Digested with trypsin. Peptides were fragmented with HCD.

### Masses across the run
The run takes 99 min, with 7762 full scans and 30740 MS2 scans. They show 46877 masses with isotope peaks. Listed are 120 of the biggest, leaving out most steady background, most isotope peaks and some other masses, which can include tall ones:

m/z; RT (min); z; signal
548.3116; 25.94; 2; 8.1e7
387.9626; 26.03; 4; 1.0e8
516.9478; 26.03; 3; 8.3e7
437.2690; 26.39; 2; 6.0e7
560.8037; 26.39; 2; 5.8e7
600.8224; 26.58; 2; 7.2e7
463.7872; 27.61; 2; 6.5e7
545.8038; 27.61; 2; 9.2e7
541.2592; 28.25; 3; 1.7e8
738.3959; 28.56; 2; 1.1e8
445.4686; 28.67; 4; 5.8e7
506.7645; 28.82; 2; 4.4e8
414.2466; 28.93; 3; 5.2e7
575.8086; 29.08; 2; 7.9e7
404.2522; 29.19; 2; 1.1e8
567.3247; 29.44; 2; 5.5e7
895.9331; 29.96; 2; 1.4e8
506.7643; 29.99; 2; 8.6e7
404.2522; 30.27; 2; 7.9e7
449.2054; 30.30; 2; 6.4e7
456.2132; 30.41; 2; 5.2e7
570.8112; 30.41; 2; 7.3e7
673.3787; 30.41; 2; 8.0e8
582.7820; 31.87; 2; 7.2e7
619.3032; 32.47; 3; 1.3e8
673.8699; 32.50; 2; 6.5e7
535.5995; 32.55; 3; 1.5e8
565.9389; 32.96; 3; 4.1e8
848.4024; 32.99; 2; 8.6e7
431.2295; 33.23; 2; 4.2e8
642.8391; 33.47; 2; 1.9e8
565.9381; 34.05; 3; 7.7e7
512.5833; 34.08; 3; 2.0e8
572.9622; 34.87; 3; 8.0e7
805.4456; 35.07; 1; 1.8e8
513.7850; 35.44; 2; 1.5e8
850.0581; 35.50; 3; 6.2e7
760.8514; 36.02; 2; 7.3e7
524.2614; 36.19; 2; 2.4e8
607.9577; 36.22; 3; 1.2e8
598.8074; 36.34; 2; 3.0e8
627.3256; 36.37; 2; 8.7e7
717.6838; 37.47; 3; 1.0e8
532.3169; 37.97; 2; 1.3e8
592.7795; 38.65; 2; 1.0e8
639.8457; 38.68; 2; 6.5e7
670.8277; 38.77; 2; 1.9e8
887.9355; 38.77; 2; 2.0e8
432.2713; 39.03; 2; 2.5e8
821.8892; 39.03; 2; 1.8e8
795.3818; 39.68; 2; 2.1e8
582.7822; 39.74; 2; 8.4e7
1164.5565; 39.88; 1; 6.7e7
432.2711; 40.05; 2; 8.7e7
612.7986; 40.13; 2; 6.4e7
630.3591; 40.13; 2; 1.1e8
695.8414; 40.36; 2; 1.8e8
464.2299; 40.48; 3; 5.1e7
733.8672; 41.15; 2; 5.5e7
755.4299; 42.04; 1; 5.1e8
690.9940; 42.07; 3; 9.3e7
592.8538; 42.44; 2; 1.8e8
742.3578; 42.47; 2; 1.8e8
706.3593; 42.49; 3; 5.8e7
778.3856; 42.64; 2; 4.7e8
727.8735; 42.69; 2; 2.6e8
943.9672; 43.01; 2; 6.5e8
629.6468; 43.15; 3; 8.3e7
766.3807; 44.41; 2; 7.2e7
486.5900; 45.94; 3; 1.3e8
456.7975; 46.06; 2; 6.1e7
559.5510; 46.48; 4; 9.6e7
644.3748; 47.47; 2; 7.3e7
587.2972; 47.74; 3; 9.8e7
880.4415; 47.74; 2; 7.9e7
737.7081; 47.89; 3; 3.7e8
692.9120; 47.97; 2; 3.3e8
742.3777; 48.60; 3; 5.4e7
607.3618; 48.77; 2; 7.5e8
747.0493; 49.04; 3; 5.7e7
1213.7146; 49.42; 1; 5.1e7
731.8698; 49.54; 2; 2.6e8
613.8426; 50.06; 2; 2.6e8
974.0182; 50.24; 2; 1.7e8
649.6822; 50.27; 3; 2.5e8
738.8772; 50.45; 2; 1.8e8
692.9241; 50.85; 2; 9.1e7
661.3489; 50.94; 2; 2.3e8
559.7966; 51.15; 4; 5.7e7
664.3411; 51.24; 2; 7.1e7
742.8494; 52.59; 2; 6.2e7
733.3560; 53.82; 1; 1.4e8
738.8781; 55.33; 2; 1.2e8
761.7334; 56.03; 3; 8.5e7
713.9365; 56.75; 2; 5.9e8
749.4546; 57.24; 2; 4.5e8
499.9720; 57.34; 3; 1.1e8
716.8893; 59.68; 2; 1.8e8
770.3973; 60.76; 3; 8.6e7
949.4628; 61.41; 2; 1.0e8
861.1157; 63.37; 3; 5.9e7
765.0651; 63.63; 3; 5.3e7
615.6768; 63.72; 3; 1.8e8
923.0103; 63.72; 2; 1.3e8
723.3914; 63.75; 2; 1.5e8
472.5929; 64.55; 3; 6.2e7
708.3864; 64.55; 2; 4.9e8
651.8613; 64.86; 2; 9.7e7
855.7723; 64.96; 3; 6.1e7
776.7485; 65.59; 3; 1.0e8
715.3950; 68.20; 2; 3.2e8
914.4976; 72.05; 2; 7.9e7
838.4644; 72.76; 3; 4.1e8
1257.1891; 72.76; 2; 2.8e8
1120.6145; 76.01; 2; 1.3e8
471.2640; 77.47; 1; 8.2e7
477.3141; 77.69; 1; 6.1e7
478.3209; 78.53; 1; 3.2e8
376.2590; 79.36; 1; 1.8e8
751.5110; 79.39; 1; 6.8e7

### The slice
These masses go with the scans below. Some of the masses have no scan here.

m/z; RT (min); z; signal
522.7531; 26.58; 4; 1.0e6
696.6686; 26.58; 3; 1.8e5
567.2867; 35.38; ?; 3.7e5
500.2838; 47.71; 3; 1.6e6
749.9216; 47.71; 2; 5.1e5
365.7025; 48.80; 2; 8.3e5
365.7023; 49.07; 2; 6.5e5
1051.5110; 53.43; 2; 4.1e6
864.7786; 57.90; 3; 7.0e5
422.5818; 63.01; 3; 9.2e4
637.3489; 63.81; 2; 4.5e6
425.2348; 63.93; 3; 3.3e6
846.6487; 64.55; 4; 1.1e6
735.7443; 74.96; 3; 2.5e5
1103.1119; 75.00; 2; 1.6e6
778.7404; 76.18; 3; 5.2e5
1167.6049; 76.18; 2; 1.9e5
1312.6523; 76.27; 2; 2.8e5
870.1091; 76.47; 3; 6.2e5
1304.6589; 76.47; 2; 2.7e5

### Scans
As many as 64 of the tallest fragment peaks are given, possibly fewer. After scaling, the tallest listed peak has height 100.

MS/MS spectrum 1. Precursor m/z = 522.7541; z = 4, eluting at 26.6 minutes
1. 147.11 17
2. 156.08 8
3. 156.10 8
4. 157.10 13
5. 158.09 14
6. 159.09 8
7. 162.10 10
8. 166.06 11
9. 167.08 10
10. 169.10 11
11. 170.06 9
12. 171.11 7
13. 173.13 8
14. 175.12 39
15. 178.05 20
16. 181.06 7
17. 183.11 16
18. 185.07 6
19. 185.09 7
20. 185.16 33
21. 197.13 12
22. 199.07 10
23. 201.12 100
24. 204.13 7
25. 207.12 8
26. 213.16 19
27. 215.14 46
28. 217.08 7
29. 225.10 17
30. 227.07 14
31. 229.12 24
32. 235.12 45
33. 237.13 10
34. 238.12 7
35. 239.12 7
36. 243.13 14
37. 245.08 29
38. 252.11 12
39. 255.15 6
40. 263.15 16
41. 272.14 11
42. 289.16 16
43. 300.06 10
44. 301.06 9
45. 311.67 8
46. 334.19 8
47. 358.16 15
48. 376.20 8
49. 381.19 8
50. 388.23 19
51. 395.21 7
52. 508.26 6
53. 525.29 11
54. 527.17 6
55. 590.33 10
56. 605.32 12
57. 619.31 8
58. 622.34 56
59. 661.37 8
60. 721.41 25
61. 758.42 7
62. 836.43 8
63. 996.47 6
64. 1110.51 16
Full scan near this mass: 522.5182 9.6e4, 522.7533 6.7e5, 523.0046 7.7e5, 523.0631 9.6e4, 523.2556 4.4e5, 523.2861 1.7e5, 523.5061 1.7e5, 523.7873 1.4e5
Labelled peaks: y1 175.12, y2 289.16, y3 388.23, y4 525.29, y4++ 263.15, y5 622.34, y5++ 311.67, y6 721.41, y7 836.43, y8 996.47, y9 1110.51, b2 243.13, b3 358.16, y1-NH3 158.09, y2-NH3 272.14, y4-NH3 508.26, y5-NH3 605.32, a2 215.14, int. HNC[+57.0215]D 527.17
Best match: LEDIVPSSHNC[+57.0215]DVPHVNR
Estimated probability: 99%

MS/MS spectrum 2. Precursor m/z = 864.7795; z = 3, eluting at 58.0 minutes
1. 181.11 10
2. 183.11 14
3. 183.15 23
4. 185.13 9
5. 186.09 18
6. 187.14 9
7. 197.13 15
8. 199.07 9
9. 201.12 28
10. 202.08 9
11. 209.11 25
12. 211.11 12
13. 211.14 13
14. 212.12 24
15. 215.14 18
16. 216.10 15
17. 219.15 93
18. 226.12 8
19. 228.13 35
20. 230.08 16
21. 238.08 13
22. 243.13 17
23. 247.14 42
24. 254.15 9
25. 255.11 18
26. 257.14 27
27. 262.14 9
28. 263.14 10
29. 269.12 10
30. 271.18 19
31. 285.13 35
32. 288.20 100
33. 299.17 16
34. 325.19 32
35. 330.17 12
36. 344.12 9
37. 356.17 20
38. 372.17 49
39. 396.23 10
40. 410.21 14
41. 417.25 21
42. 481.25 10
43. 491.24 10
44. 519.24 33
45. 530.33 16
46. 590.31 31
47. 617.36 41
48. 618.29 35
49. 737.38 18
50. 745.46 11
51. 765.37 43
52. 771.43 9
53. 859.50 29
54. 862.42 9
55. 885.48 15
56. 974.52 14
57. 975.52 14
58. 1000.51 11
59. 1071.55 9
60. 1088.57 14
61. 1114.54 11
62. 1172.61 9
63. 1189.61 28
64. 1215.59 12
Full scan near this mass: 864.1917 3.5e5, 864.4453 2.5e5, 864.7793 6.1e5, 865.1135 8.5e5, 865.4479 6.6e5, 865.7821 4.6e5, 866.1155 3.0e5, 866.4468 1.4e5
Labelled peaks: b2 247.14, b3 410.21, b4 481.25, b5 618.29, b6 765.37, b7 862.42, b8 975.52, y4-H2O++ 257.14, y9-NH3 1000.51, y10-NH3 1114.54, y11-NH3 1215.59, b9-H2O 1071.55, a2 219.15, a5 590.31, a6 737.38, int. INA 299.17, int. PIN 325.19, int. AHF 356.17, int. YAH 372.17, int. PINA 396.23, int. YAHF 519.24
Best match: FVYAHFPINASITNSNTAIEIRN
Estimated probability: 55%

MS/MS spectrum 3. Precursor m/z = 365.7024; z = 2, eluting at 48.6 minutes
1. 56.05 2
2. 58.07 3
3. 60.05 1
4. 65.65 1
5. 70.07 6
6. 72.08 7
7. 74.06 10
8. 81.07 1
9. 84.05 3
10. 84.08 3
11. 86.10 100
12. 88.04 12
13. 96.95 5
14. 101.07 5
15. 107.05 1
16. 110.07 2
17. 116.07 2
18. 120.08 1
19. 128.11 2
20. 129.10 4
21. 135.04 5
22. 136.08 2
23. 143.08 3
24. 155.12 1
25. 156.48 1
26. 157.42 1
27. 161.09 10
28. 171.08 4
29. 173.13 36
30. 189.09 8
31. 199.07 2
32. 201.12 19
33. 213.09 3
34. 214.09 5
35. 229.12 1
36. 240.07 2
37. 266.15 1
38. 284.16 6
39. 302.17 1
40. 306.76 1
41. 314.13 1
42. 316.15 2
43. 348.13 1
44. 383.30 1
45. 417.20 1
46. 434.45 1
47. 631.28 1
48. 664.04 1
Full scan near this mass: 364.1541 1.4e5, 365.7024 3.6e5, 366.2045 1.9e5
Labelled peaks: no assignments
Best match: unknown

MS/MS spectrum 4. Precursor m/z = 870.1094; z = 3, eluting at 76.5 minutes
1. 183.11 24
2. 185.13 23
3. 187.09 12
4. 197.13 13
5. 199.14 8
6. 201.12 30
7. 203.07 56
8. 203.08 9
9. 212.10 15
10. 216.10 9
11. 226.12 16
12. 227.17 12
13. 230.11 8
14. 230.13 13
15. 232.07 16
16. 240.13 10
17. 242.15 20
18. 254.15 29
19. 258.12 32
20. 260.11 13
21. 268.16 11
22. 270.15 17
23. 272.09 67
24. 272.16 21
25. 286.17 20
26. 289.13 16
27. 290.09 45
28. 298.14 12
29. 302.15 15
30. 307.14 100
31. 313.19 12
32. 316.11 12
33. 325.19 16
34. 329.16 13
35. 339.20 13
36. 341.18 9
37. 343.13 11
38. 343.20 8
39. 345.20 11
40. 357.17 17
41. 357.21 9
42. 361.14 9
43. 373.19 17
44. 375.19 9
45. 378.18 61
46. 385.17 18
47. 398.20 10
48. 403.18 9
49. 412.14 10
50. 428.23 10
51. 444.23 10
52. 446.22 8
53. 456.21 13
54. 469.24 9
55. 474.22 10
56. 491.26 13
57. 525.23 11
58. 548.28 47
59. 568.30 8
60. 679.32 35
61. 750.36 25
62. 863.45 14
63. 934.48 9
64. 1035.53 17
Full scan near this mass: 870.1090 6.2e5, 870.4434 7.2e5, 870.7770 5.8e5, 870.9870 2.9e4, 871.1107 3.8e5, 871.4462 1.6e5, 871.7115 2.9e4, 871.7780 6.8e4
Labelled peaks: y2 307.14, y3 378.18, y4 491.26, y5 548.28, y6 679.32, y7 750.36, y8 863.45, y9 934.48, y10 1035.53, b2 203.07, b3 290.09, b4 403.18, b5 474.22, y2-H2O 289.13, b3-H2O 272.09, b4-H2O 385.17, b5-H2O 456.21, a4 375.19, a5 446.22, int. SL-H2O 183.11, int. LA 185.13, int. VV 199.14, int. SL 201.12, int. AM 203.08, int. ASA-H2O 212.10, int. SAG 216.10, int. ASA 230.11, int. AC[+57.0215] 232.07, int. GLA 242.15, int. SLA-H2O 254.15, int. AW 258.12, int. AMG 260.11, int. SVV-H2O 268.16, int. SLA 272.16, int. SVV 286.17, int. MGL 302.15, int. AWA 329.16, int. LASA 343.20, int. SVVA 357.21, int. LAMG 373.19, int. VAWA 428.23
Best match: SDSLASAGATSVVAWAVTALAMGLAC[+57.0215]K
Estimated probability: 99%

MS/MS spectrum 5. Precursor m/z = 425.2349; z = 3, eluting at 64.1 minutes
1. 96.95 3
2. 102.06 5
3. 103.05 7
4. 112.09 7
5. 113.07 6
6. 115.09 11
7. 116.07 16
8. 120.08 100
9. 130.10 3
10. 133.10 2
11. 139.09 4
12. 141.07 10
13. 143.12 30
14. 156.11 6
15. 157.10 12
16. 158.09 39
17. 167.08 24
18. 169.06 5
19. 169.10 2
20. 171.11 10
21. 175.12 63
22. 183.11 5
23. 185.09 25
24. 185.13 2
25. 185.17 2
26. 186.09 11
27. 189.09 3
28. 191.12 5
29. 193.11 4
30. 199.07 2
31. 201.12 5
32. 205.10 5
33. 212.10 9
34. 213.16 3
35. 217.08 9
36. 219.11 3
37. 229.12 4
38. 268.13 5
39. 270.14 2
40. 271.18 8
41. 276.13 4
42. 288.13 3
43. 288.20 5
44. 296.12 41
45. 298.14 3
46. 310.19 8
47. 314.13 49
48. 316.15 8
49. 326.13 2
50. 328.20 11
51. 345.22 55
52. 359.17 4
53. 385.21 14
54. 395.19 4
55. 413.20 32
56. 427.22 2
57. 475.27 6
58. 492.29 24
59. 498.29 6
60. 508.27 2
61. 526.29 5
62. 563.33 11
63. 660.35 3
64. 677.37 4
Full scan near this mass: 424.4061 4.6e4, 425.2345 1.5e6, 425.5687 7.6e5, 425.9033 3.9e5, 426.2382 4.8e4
Labelled peaks: y1 175.12, y2 288.20, y3 345.22, y4 492.29, y5 563.33, y6 677.37, b2 185.09, b3 314.13, b4 413.20, b5 526.29, y1-NH3 158.09, y2-NH3 271.18, y3-NH3 328.20, y4-NH3 475.27, y6-NH3 660.35, b2-H2O 167.08, b3-H2O 296.12, b4-H2O 395.19, b5-H2O 508.27, a2 157.10, a4 385.21, a5 498.29, int. GL-CO 143.12, int. GL 171.11, int. LA 185.13, int. VL-CO 185.17, int. AN 186.09, int. SE-CO 189.09, int. AF-CO 191.12, int. SE-H2O 199.07, int. EV-CO 201.12, int. FG 205.10, int. VL 213.16, int. SE 217.08, int. AF 219.11, int. EV 229.12, int. AFG 276.13, int. SEV-H2O 298.14, int. SEV 316.15, imm E 102.06, imm R-NH3 112.09, imm F 120.08
Best match: PSEVLANAFGLR
Estimated probability: 99%

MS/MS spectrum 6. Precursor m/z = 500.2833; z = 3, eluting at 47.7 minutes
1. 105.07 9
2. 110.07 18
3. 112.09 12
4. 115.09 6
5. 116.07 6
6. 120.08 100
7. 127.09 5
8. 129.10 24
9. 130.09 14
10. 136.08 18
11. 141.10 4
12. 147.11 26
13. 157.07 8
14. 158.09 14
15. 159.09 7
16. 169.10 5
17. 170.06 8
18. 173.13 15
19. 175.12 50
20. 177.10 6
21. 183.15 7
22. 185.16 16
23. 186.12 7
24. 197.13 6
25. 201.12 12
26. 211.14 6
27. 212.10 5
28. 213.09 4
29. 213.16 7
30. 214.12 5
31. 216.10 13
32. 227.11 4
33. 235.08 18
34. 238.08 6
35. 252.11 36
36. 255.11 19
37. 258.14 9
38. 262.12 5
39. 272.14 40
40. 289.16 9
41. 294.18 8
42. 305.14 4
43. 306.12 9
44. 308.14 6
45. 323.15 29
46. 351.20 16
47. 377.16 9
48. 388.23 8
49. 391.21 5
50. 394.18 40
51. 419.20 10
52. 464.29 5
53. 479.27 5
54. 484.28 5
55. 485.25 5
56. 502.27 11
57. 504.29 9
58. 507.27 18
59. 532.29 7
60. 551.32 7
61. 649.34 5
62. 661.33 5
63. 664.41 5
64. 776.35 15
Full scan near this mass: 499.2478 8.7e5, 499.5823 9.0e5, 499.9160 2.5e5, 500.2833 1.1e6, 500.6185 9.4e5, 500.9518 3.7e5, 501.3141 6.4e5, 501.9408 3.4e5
Labelled peaks: y1 147.11, y2 294.18, y3 351.20, y4 464.29, y5 551.32, y6 664.41, b2 252.11, b3 323.15, b4 394.18, b5 507.27, y1-H2O 129.10, y1-NH3 130.09, b2-NH3 235.08, b3-H2O 305.14, b3-NH3 306.12, b4-NH3 377.16, a5 479.27, int. IS-CO 173.13, int. IS 201.12, int. SQ 216.10, int. SLG 258.14, imm H 110.07, imm F 120.08
Best match: NHAALISQLSLGFK
Estimated probability: 99%
Likely interfering peptide: RDFLEDAFNVNR, charge 3, m/z 499.25; its peaks: y1 175.12, b2 272.14, y2 289.16, y3 388.23, b3 419.20, y4 502.27, b4 532.29, y5 649.34, b5 661.33, b6 776.35

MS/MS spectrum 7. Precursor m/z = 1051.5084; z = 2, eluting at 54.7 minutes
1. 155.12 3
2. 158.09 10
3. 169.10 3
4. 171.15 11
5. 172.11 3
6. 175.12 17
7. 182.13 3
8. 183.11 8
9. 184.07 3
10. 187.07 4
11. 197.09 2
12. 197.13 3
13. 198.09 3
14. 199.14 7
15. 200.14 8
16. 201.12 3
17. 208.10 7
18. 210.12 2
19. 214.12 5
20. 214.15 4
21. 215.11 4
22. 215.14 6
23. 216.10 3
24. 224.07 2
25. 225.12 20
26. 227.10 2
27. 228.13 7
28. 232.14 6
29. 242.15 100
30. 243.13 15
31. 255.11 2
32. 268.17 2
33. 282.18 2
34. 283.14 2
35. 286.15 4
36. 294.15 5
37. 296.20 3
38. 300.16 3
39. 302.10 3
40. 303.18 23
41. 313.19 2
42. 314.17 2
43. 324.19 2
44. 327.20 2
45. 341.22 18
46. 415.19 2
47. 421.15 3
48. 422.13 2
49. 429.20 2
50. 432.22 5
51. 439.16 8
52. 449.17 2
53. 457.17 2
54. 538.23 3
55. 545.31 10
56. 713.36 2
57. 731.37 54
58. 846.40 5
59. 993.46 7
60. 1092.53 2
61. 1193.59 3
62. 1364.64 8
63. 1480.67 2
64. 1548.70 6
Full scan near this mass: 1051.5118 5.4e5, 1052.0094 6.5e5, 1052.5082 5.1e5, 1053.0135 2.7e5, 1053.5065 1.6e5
Labelled peaks: y1 175.12, b2 243.13, b10 1092.53, b13 1480.67, y1-NH3 158.09, y8-NH3 993.46, b2-H2O 225.12, a2 215.14
Best match: LEDIVPSSHNC[+71.0371]DVPHVNR
Estimated probability: 20%
Other possibilities: DALEESLLLKDC[+57.0215]RC[+57.0215]HSR (10%)

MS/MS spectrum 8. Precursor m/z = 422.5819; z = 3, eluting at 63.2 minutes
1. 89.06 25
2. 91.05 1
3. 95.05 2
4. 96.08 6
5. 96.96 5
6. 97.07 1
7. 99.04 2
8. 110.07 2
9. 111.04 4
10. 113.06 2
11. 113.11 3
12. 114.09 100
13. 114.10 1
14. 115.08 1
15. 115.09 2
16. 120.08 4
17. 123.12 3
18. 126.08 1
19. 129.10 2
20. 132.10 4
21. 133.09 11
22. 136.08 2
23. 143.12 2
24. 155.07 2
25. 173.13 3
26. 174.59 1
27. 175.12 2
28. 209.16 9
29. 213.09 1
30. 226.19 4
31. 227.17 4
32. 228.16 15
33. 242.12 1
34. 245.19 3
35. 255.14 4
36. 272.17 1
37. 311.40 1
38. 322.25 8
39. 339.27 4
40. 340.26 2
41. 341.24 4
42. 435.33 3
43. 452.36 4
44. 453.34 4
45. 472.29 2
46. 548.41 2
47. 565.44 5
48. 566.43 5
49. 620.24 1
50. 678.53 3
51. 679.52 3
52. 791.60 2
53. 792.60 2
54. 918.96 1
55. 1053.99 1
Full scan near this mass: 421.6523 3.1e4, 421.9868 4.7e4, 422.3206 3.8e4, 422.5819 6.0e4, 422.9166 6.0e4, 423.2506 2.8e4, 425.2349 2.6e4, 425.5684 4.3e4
Labelled peaks: no assignments
Best match: no confident match

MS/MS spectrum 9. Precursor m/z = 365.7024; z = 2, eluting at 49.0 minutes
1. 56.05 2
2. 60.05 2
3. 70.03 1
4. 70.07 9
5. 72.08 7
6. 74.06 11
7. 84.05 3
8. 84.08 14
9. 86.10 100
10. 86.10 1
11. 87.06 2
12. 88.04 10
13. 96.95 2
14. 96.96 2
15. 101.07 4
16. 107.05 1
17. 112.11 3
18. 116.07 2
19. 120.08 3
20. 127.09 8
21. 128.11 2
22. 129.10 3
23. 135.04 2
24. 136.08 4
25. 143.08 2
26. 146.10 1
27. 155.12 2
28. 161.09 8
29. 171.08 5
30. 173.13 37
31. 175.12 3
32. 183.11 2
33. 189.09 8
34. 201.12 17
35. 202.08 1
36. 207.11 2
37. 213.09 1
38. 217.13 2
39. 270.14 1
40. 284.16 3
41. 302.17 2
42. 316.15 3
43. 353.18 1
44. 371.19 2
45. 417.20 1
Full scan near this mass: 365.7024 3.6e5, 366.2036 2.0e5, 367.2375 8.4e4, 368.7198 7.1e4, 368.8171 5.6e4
Labelled peaks: no assignments
Best match: unassigned

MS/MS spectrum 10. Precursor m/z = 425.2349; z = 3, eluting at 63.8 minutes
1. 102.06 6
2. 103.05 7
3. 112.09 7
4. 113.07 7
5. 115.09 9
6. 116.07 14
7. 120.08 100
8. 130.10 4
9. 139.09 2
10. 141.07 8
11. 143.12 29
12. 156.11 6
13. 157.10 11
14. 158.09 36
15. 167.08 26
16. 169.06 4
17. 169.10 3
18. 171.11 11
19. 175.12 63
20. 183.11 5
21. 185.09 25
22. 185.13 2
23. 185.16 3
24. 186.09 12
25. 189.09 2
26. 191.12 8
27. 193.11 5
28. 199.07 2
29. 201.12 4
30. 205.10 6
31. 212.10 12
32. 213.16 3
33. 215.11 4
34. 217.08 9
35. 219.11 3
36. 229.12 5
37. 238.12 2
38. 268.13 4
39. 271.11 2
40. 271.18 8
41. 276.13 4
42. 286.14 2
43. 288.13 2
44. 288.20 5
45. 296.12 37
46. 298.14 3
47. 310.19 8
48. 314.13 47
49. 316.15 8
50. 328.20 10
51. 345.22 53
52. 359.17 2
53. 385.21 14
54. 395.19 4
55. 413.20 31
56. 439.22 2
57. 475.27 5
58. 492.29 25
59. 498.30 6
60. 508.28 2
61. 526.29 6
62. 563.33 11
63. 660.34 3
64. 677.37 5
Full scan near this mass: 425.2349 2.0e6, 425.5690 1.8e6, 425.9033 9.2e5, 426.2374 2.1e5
The same precursor as scan 5 and at about the same time. Shared peaks include that scan's b4, b5, y1, y2, y3, y4, y5 and y6.
Labelled peaks: y1 175.12, y2 288.20, y3 345.22, y4 492.29, y5 563.33, y6 677.37, b2 185.09, b3 314.13, b4 413.20, b5 526.29, y1-NH3 158.09, y2-NH3 271.18, y3-NH3 328.20, y4-NH3 475.27, y6-NH3 660.34, b2-H2O 167.08, b3-H2O 296.12, b4-H2O 395.19, b5-H2O 508.28, a2 157.10, a3 286.14, a4 385.21, int. GL-CO 143.12, int. GL 171.11, int. LA 185.13, int. VL-CO 185.16, int. AN 186.09, int. SE-CO 189.09, int. AF-CO 191.12, int. SE-H2O 199.07, int. EV-CO 201.12, int. FG 205.10, int. VL 213.16, int. SE 217.08, int. AF 219.11, int. EV 229.12, int. AFG 276.13, imm E 102.06, imm R-NH3 112.09, imm F 120.08
Best match: PSEVLANAFGLR
Estimated probability: 99%

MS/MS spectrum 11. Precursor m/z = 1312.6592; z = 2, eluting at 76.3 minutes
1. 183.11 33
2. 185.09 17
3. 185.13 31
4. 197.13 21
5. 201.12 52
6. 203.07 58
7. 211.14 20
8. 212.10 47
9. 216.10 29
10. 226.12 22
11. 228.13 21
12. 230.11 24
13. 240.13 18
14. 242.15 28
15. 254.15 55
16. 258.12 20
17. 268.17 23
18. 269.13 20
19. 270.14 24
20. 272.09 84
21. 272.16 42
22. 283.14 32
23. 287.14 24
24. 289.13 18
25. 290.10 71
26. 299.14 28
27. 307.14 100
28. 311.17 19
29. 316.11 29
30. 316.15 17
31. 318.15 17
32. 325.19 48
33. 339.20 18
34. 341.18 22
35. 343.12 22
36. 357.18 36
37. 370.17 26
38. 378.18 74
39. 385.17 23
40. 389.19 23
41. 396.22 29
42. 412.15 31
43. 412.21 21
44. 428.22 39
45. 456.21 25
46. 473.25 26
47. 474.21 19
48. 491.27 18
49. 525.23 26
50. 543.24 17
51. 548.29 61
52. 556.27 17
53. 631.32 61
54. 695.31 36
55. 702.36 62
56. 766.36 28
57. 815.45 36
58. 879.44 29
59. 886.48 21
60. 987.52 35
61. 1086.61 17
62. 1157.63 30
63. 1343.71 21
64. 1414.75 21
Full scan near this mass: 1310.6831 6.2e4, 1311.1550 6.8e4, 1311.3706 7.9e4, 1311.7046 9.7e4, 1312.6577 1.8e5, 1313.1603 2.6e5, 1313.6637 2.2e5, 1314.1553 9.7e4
Against scan 4, this peptide measures about 16.00 Da heavier. Shared peaks include that scan's b2, b3, b5, y2, y3, y4 and y5. Moved by the same mass: scan 4's y6 to 695.31, y7 to 766.36, y8 to 879.44.
Labelled peaks: y2 307.14, y3 378.18, y4 491.27, y5 548.29, y6 695.31, y7 766.36, y8 879.44, b2 203.07, b3 290.10, b5 474.21, y2-H2O 289.13, y6-CH4SO 631.32, y7-CH4SO 702.36, y8-CH4SO 815.45, y9-CH4SO 886.48, y10-CH4SO 987.52, y12-CH4SO 1157.63, y13-CH4SO 1343.71, y14-CH4SO 1414.75, b3-H2O 272.09, b4-H2O 385.17, b5-H2O 456.21, b6-H2O 543.24, int. ASA-H2O 212.10, int. SAG 216.10, int. ASA 230.11, int. GLA 242.15, int. SLA-H2O 254.15, int. SLA 272.16, int. ASAG 287.14, int. DSL 316.15, int. M[+15.9949]GL 318.15, int. LAM[+15.9949]G 389.19
Best match: SDSLASAGATSVVAWAVTALAM[+15.9949]GLAC[+57.0215]K
Estimated probability: 90%

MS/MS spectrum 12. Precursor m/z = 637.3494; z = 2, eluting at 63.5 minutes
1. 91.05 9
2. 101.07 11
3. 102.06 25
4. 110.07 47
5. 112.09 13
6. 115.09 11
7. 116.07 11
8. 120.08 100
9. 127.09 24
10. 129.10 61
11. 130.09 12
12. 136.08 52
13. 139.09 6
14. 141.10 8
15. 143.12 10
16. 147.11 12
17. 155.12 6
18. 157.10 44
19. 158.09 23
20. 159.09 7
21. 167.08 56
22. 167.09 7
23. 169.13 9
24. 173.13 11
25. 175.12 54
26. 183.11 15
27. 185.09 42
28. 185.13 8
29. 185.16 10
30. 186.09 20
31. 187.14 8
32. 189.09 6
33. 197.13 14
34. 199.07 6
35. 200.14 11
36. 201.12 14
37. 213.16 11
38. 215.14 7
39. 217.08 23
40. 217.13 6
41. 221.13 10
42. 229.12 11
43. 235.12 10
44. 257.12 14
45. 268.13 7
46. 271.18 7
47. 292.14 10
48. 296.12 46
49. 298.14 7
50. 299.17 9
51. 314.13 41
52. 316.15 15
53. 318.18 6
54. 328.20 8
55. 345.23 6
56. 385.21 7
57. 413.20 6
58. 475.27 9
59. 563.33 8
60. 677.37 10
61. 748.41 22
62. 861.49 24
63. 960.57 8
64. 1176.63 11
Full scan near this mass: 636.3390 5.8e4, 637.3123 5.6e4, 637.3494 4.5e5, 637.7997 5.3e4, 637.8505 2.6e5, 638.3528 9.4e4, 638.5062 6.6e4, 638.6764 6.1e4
Same neutral mass as scan 5, at another charge. The peaks in common include scan 5's b2, b3, b4, y1, y3, y5 and y6.
Labelled peaks: y1 175.12, y3 345.23, y5 563.33, y6 677.37, y7 748.41, y8 861.49, y9 960.57, y11 1176.63, b2 185.09, b3 314.13, b4 413.20, y1-NH3 158.09, y2-NH3 271.18, y3-NH3 328.20, y4-NH3 475.27, b2-H2O 167.08, b3-H2O 296.12, a2 157.10, a4 385.21, int. LA 185.13, int. VL-CO 185.16, int. AN 186.09, int. SE-CO 189.09, int. SE-H2O 199.07, int. EV-CO 201.12, int. VL 213.16, int. SE 217.08, int. EV 229.12, int. ANA 257.12, int. SEV-H2O 298.14, int. LAN 299.17, int. SEV 316.15, imm E 102.06, imm R-NH3 112.09, imm F 120.08
Best match: PSEVLANAFGLR
Estimated probability: 99%

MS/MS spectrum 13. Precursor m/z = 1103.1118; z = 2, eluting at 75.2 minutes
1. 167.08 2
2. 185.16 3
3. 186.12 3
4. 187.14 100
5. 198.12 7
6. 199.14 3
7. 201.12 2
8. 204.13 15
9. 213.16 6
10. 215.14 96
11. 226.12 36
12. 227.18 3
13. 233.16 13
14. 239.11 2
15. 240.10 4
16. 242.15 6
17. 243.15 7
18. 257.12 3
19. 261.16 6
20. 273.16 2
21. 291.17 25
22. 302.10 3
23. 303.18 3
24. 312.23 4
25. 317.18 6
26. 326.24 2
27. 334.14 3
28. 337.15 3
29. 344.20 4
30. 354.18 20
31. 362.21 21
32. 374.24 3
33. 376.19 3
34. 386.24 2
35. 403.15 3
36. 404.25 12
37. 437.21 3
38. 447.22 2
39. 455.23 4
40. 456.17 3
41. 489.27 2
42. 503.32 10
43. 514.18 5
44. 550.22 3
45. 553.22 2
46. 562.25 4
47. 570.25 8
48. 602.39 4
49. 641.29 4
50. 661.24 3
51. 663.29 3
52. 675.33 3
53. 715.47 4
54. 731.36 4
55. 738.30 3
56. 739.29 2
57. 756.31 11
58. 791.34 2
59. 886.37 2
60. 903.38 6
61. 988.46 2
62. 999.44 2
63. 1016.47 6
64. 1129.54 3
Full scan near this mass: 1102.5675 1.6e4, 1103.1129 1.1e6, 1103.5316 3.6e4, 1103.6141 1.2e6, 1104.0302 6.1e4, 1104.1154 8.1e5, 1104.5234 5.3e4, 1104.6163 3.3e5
Labelled peaks: y2 204.13, y3 291.17, y4 404.25, y5 503.32, y6 602.39, y7 715.47, b2 215.14, b3 362.21, y2-H2O 186.12, y3-H2O 273.16, y4-H2O 386.24, b3-H2O 344.20, a2 187.14, int. LV-CO 185.16, int. PQ-CO 198.12, int. VV 199.14, int. LS 201.12, int. LV 213.16, int. PQ 226.12, int. IL 227.18, int. IF-CO 233.16, int. QQ 257.12, int. IF 261.16, int. DAD 302.10, int. LVV 312.23, int. ILV 326.24, int. ADF 334.14, int. PQQ 354.18, int. IFL 374.24, int. DFI 376.19, int. TDAD 403.15, int. ADFI 447.22, int. DFIL 489.27, int. PQQTD 570.25, int. PQQTDA 641.29
Best match: TIFLPQQTDADFILVVLSGK
Estimated probability: 90%

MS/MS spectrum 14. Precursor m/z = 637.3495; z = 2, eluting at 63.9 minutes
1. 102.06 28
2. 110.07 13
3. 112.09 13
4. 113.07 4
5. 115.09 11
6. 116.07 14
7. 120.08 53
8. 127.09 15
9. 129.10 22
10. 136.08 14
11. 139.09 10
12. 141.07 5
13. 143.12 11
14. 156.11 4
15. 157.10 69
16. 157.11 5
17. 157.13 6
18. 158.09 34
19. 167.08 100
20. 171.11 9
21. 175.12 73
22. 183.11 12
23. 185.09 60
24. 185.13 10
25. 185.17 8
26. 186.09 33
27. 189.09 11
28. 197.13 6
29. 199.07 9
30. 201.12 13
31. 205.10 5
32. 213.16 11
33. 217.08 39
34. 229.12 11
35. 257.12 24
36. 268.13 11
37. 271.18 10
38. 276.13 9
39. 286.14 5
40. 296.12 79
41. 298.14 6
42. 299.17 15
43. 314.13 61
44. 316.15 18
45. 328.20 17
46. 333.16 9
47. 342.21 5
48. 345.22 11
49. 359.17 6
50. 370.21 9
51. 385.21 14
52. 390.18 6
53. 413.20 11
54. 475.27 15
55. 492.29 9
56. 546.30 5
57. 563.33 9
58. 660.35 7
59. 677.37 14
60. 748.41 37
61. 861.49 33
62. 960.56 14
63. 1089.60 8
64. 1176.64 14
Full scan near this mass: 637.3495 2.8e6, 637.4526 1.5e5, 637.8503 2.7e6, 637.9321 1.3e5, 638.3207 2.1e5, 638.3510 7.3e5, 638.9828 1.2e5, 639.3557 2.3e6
The same precursor as scan 12 and at about the same time. The peaks in common include that scan's y1, y3, y5, y6, y7, y8, y9 and y11.
Labelled peaks: y1 175.12, y3 345.22, y4 492.29, y5 563.33, y6 677.37, y7 748.41, y8 861.49, y9 960.56, y10 1089.60, y11 1176.64, b2 185.09, b3 314.13, b4 413.20, y1-H2O 157.11, y1-NH3 158.09, y2-NH3 271.18, y3-NH3 328.20, y4-NH3 475.27, y5-NH3 546.30, y6-NH3 660.35, b2-H2O 167.08, b3-H2O 296.12, a2 157.10, a3 286.14, a4 385.21, int. GL-CO 143.12, int. LA-CO 157.13, int. GL 171.11, int. LA 185.13, int. VL-CO 185.17, int. AN 186.09, int. SE-CO 189.09, int. SE-H2O 199.07, int. EV-CO 201.12, int. FG 205.10, int. VL 213.16, int. SE 217.08, int. EV 229.12, int. ANA 257.12, int. AFG 276.13, int. SEV-H2O 298.14, int. LAN 299.17, int. SEV 316.15, int. NAF 333.16, int. LANA 370.21, int. NAFG 390.18, imm E 102.06, imm R-NH3 112.09, imm F 120.08
Best match: PSEVLANAFGLR
Estimated probability: 99%

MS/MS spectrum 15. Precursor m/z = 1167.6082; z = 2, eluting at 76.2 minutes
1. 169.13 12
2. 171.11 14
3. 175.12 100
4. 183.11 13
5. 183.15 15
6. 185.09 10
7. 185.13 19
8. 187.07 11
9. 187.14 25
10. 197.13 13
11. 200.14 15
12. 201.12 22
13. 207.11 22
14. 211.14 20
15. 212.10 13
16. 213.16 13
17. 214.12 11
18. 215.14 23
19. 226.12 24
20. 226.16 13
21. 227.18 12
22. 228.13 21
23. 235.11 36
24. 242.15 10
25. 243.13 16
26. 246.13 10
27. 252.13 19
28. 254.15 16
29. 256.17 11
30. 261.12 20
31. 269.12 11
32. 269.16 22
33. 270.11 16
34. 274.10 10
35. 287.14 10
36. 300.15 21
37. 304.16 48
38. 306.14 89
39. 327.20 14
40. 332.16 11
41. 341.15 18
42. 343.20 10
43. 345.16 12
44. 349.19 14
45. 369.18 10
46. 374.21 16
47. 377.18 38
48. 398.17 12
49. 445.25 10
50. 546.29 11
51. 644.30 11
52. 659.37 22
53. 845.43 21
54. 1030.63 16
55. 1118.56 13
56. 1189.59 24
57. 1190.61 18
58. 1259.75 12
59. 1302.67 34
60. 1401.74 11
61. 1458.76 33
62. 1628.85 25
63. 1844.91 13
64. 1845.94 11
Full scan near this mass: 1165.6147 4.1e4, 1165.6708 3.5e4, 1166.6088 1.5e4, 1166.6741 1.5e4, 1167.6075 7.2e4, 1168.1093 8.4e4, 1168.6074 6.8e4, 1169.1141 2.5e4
Labelled peaks: y1 175.12, y2 304.16, y4 546.29, y5 659.37, y7 845.43, y9 1118.56, y10 1189.59, y11 1302.67, y12 1401.74, y13 1458.76, y15 1628.85, b3 306.14, b4 377.18, y2-NH3 287.14, a4 349.19, int. GLG 228.13, int. SEG 274.10, int. EGL 300.15, int. GLGV 327.20, int. IAC[+57.0215] 345.16
Best match: AAYALSEGLGVIAC[+57.0215]IGELLEER
Estimated probability: 99%

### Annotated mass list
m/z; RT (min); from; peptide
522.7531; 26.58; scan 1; LEDIVPSSHNC[+57.0215]DVPHVNR
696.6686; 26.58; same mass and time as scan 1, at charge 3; LEDIVPSSHNC[+57.0215]DVPHVNR
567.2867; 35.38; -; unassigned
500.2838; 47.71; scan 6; NHAALISQLSLGFK
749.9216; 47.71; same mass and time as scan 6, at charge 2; NHAALISQLSLGFK
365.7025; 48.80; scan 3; unassigned
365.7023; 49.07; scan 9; unassigned
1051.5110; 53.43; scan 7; LEDIVPSSHNC[+71.0371]DVPHVNR (only a guess)
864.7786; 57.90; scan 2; FVYAHFPINASITNSNTAIEIRN (uncertain)
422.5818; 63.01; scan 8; unassigned
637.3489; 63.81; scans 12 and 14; PSEVLANAFGLR
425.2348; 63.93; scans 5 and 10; PSEVLANAFGLR
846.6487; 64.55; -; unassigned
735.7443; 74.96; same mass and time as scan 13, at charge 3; TIFLPQQTDADFILVVLSGK
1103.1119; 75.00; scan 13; TIFLPQQTDADFILVVLSGK
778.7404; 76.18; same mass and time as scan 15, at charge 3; AAYALSEGLGVIAC[+57.0215]IGELLEER
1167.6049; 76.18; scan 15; AAYALSEGLGVIAC[+57.0215]IGELLEER
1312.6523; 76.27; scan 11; SDSLASAGATSVVAWAVTALAM[+15.9949]GLAC[+57.0215]K
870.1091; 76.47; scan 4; SDSLASAGATSVVAWAVTALAMGLAC[+57.0215]K
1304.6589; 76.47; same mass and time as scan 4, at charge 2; SDSLASAGATSVVAWAVTALAMGLAC[+57.0215]K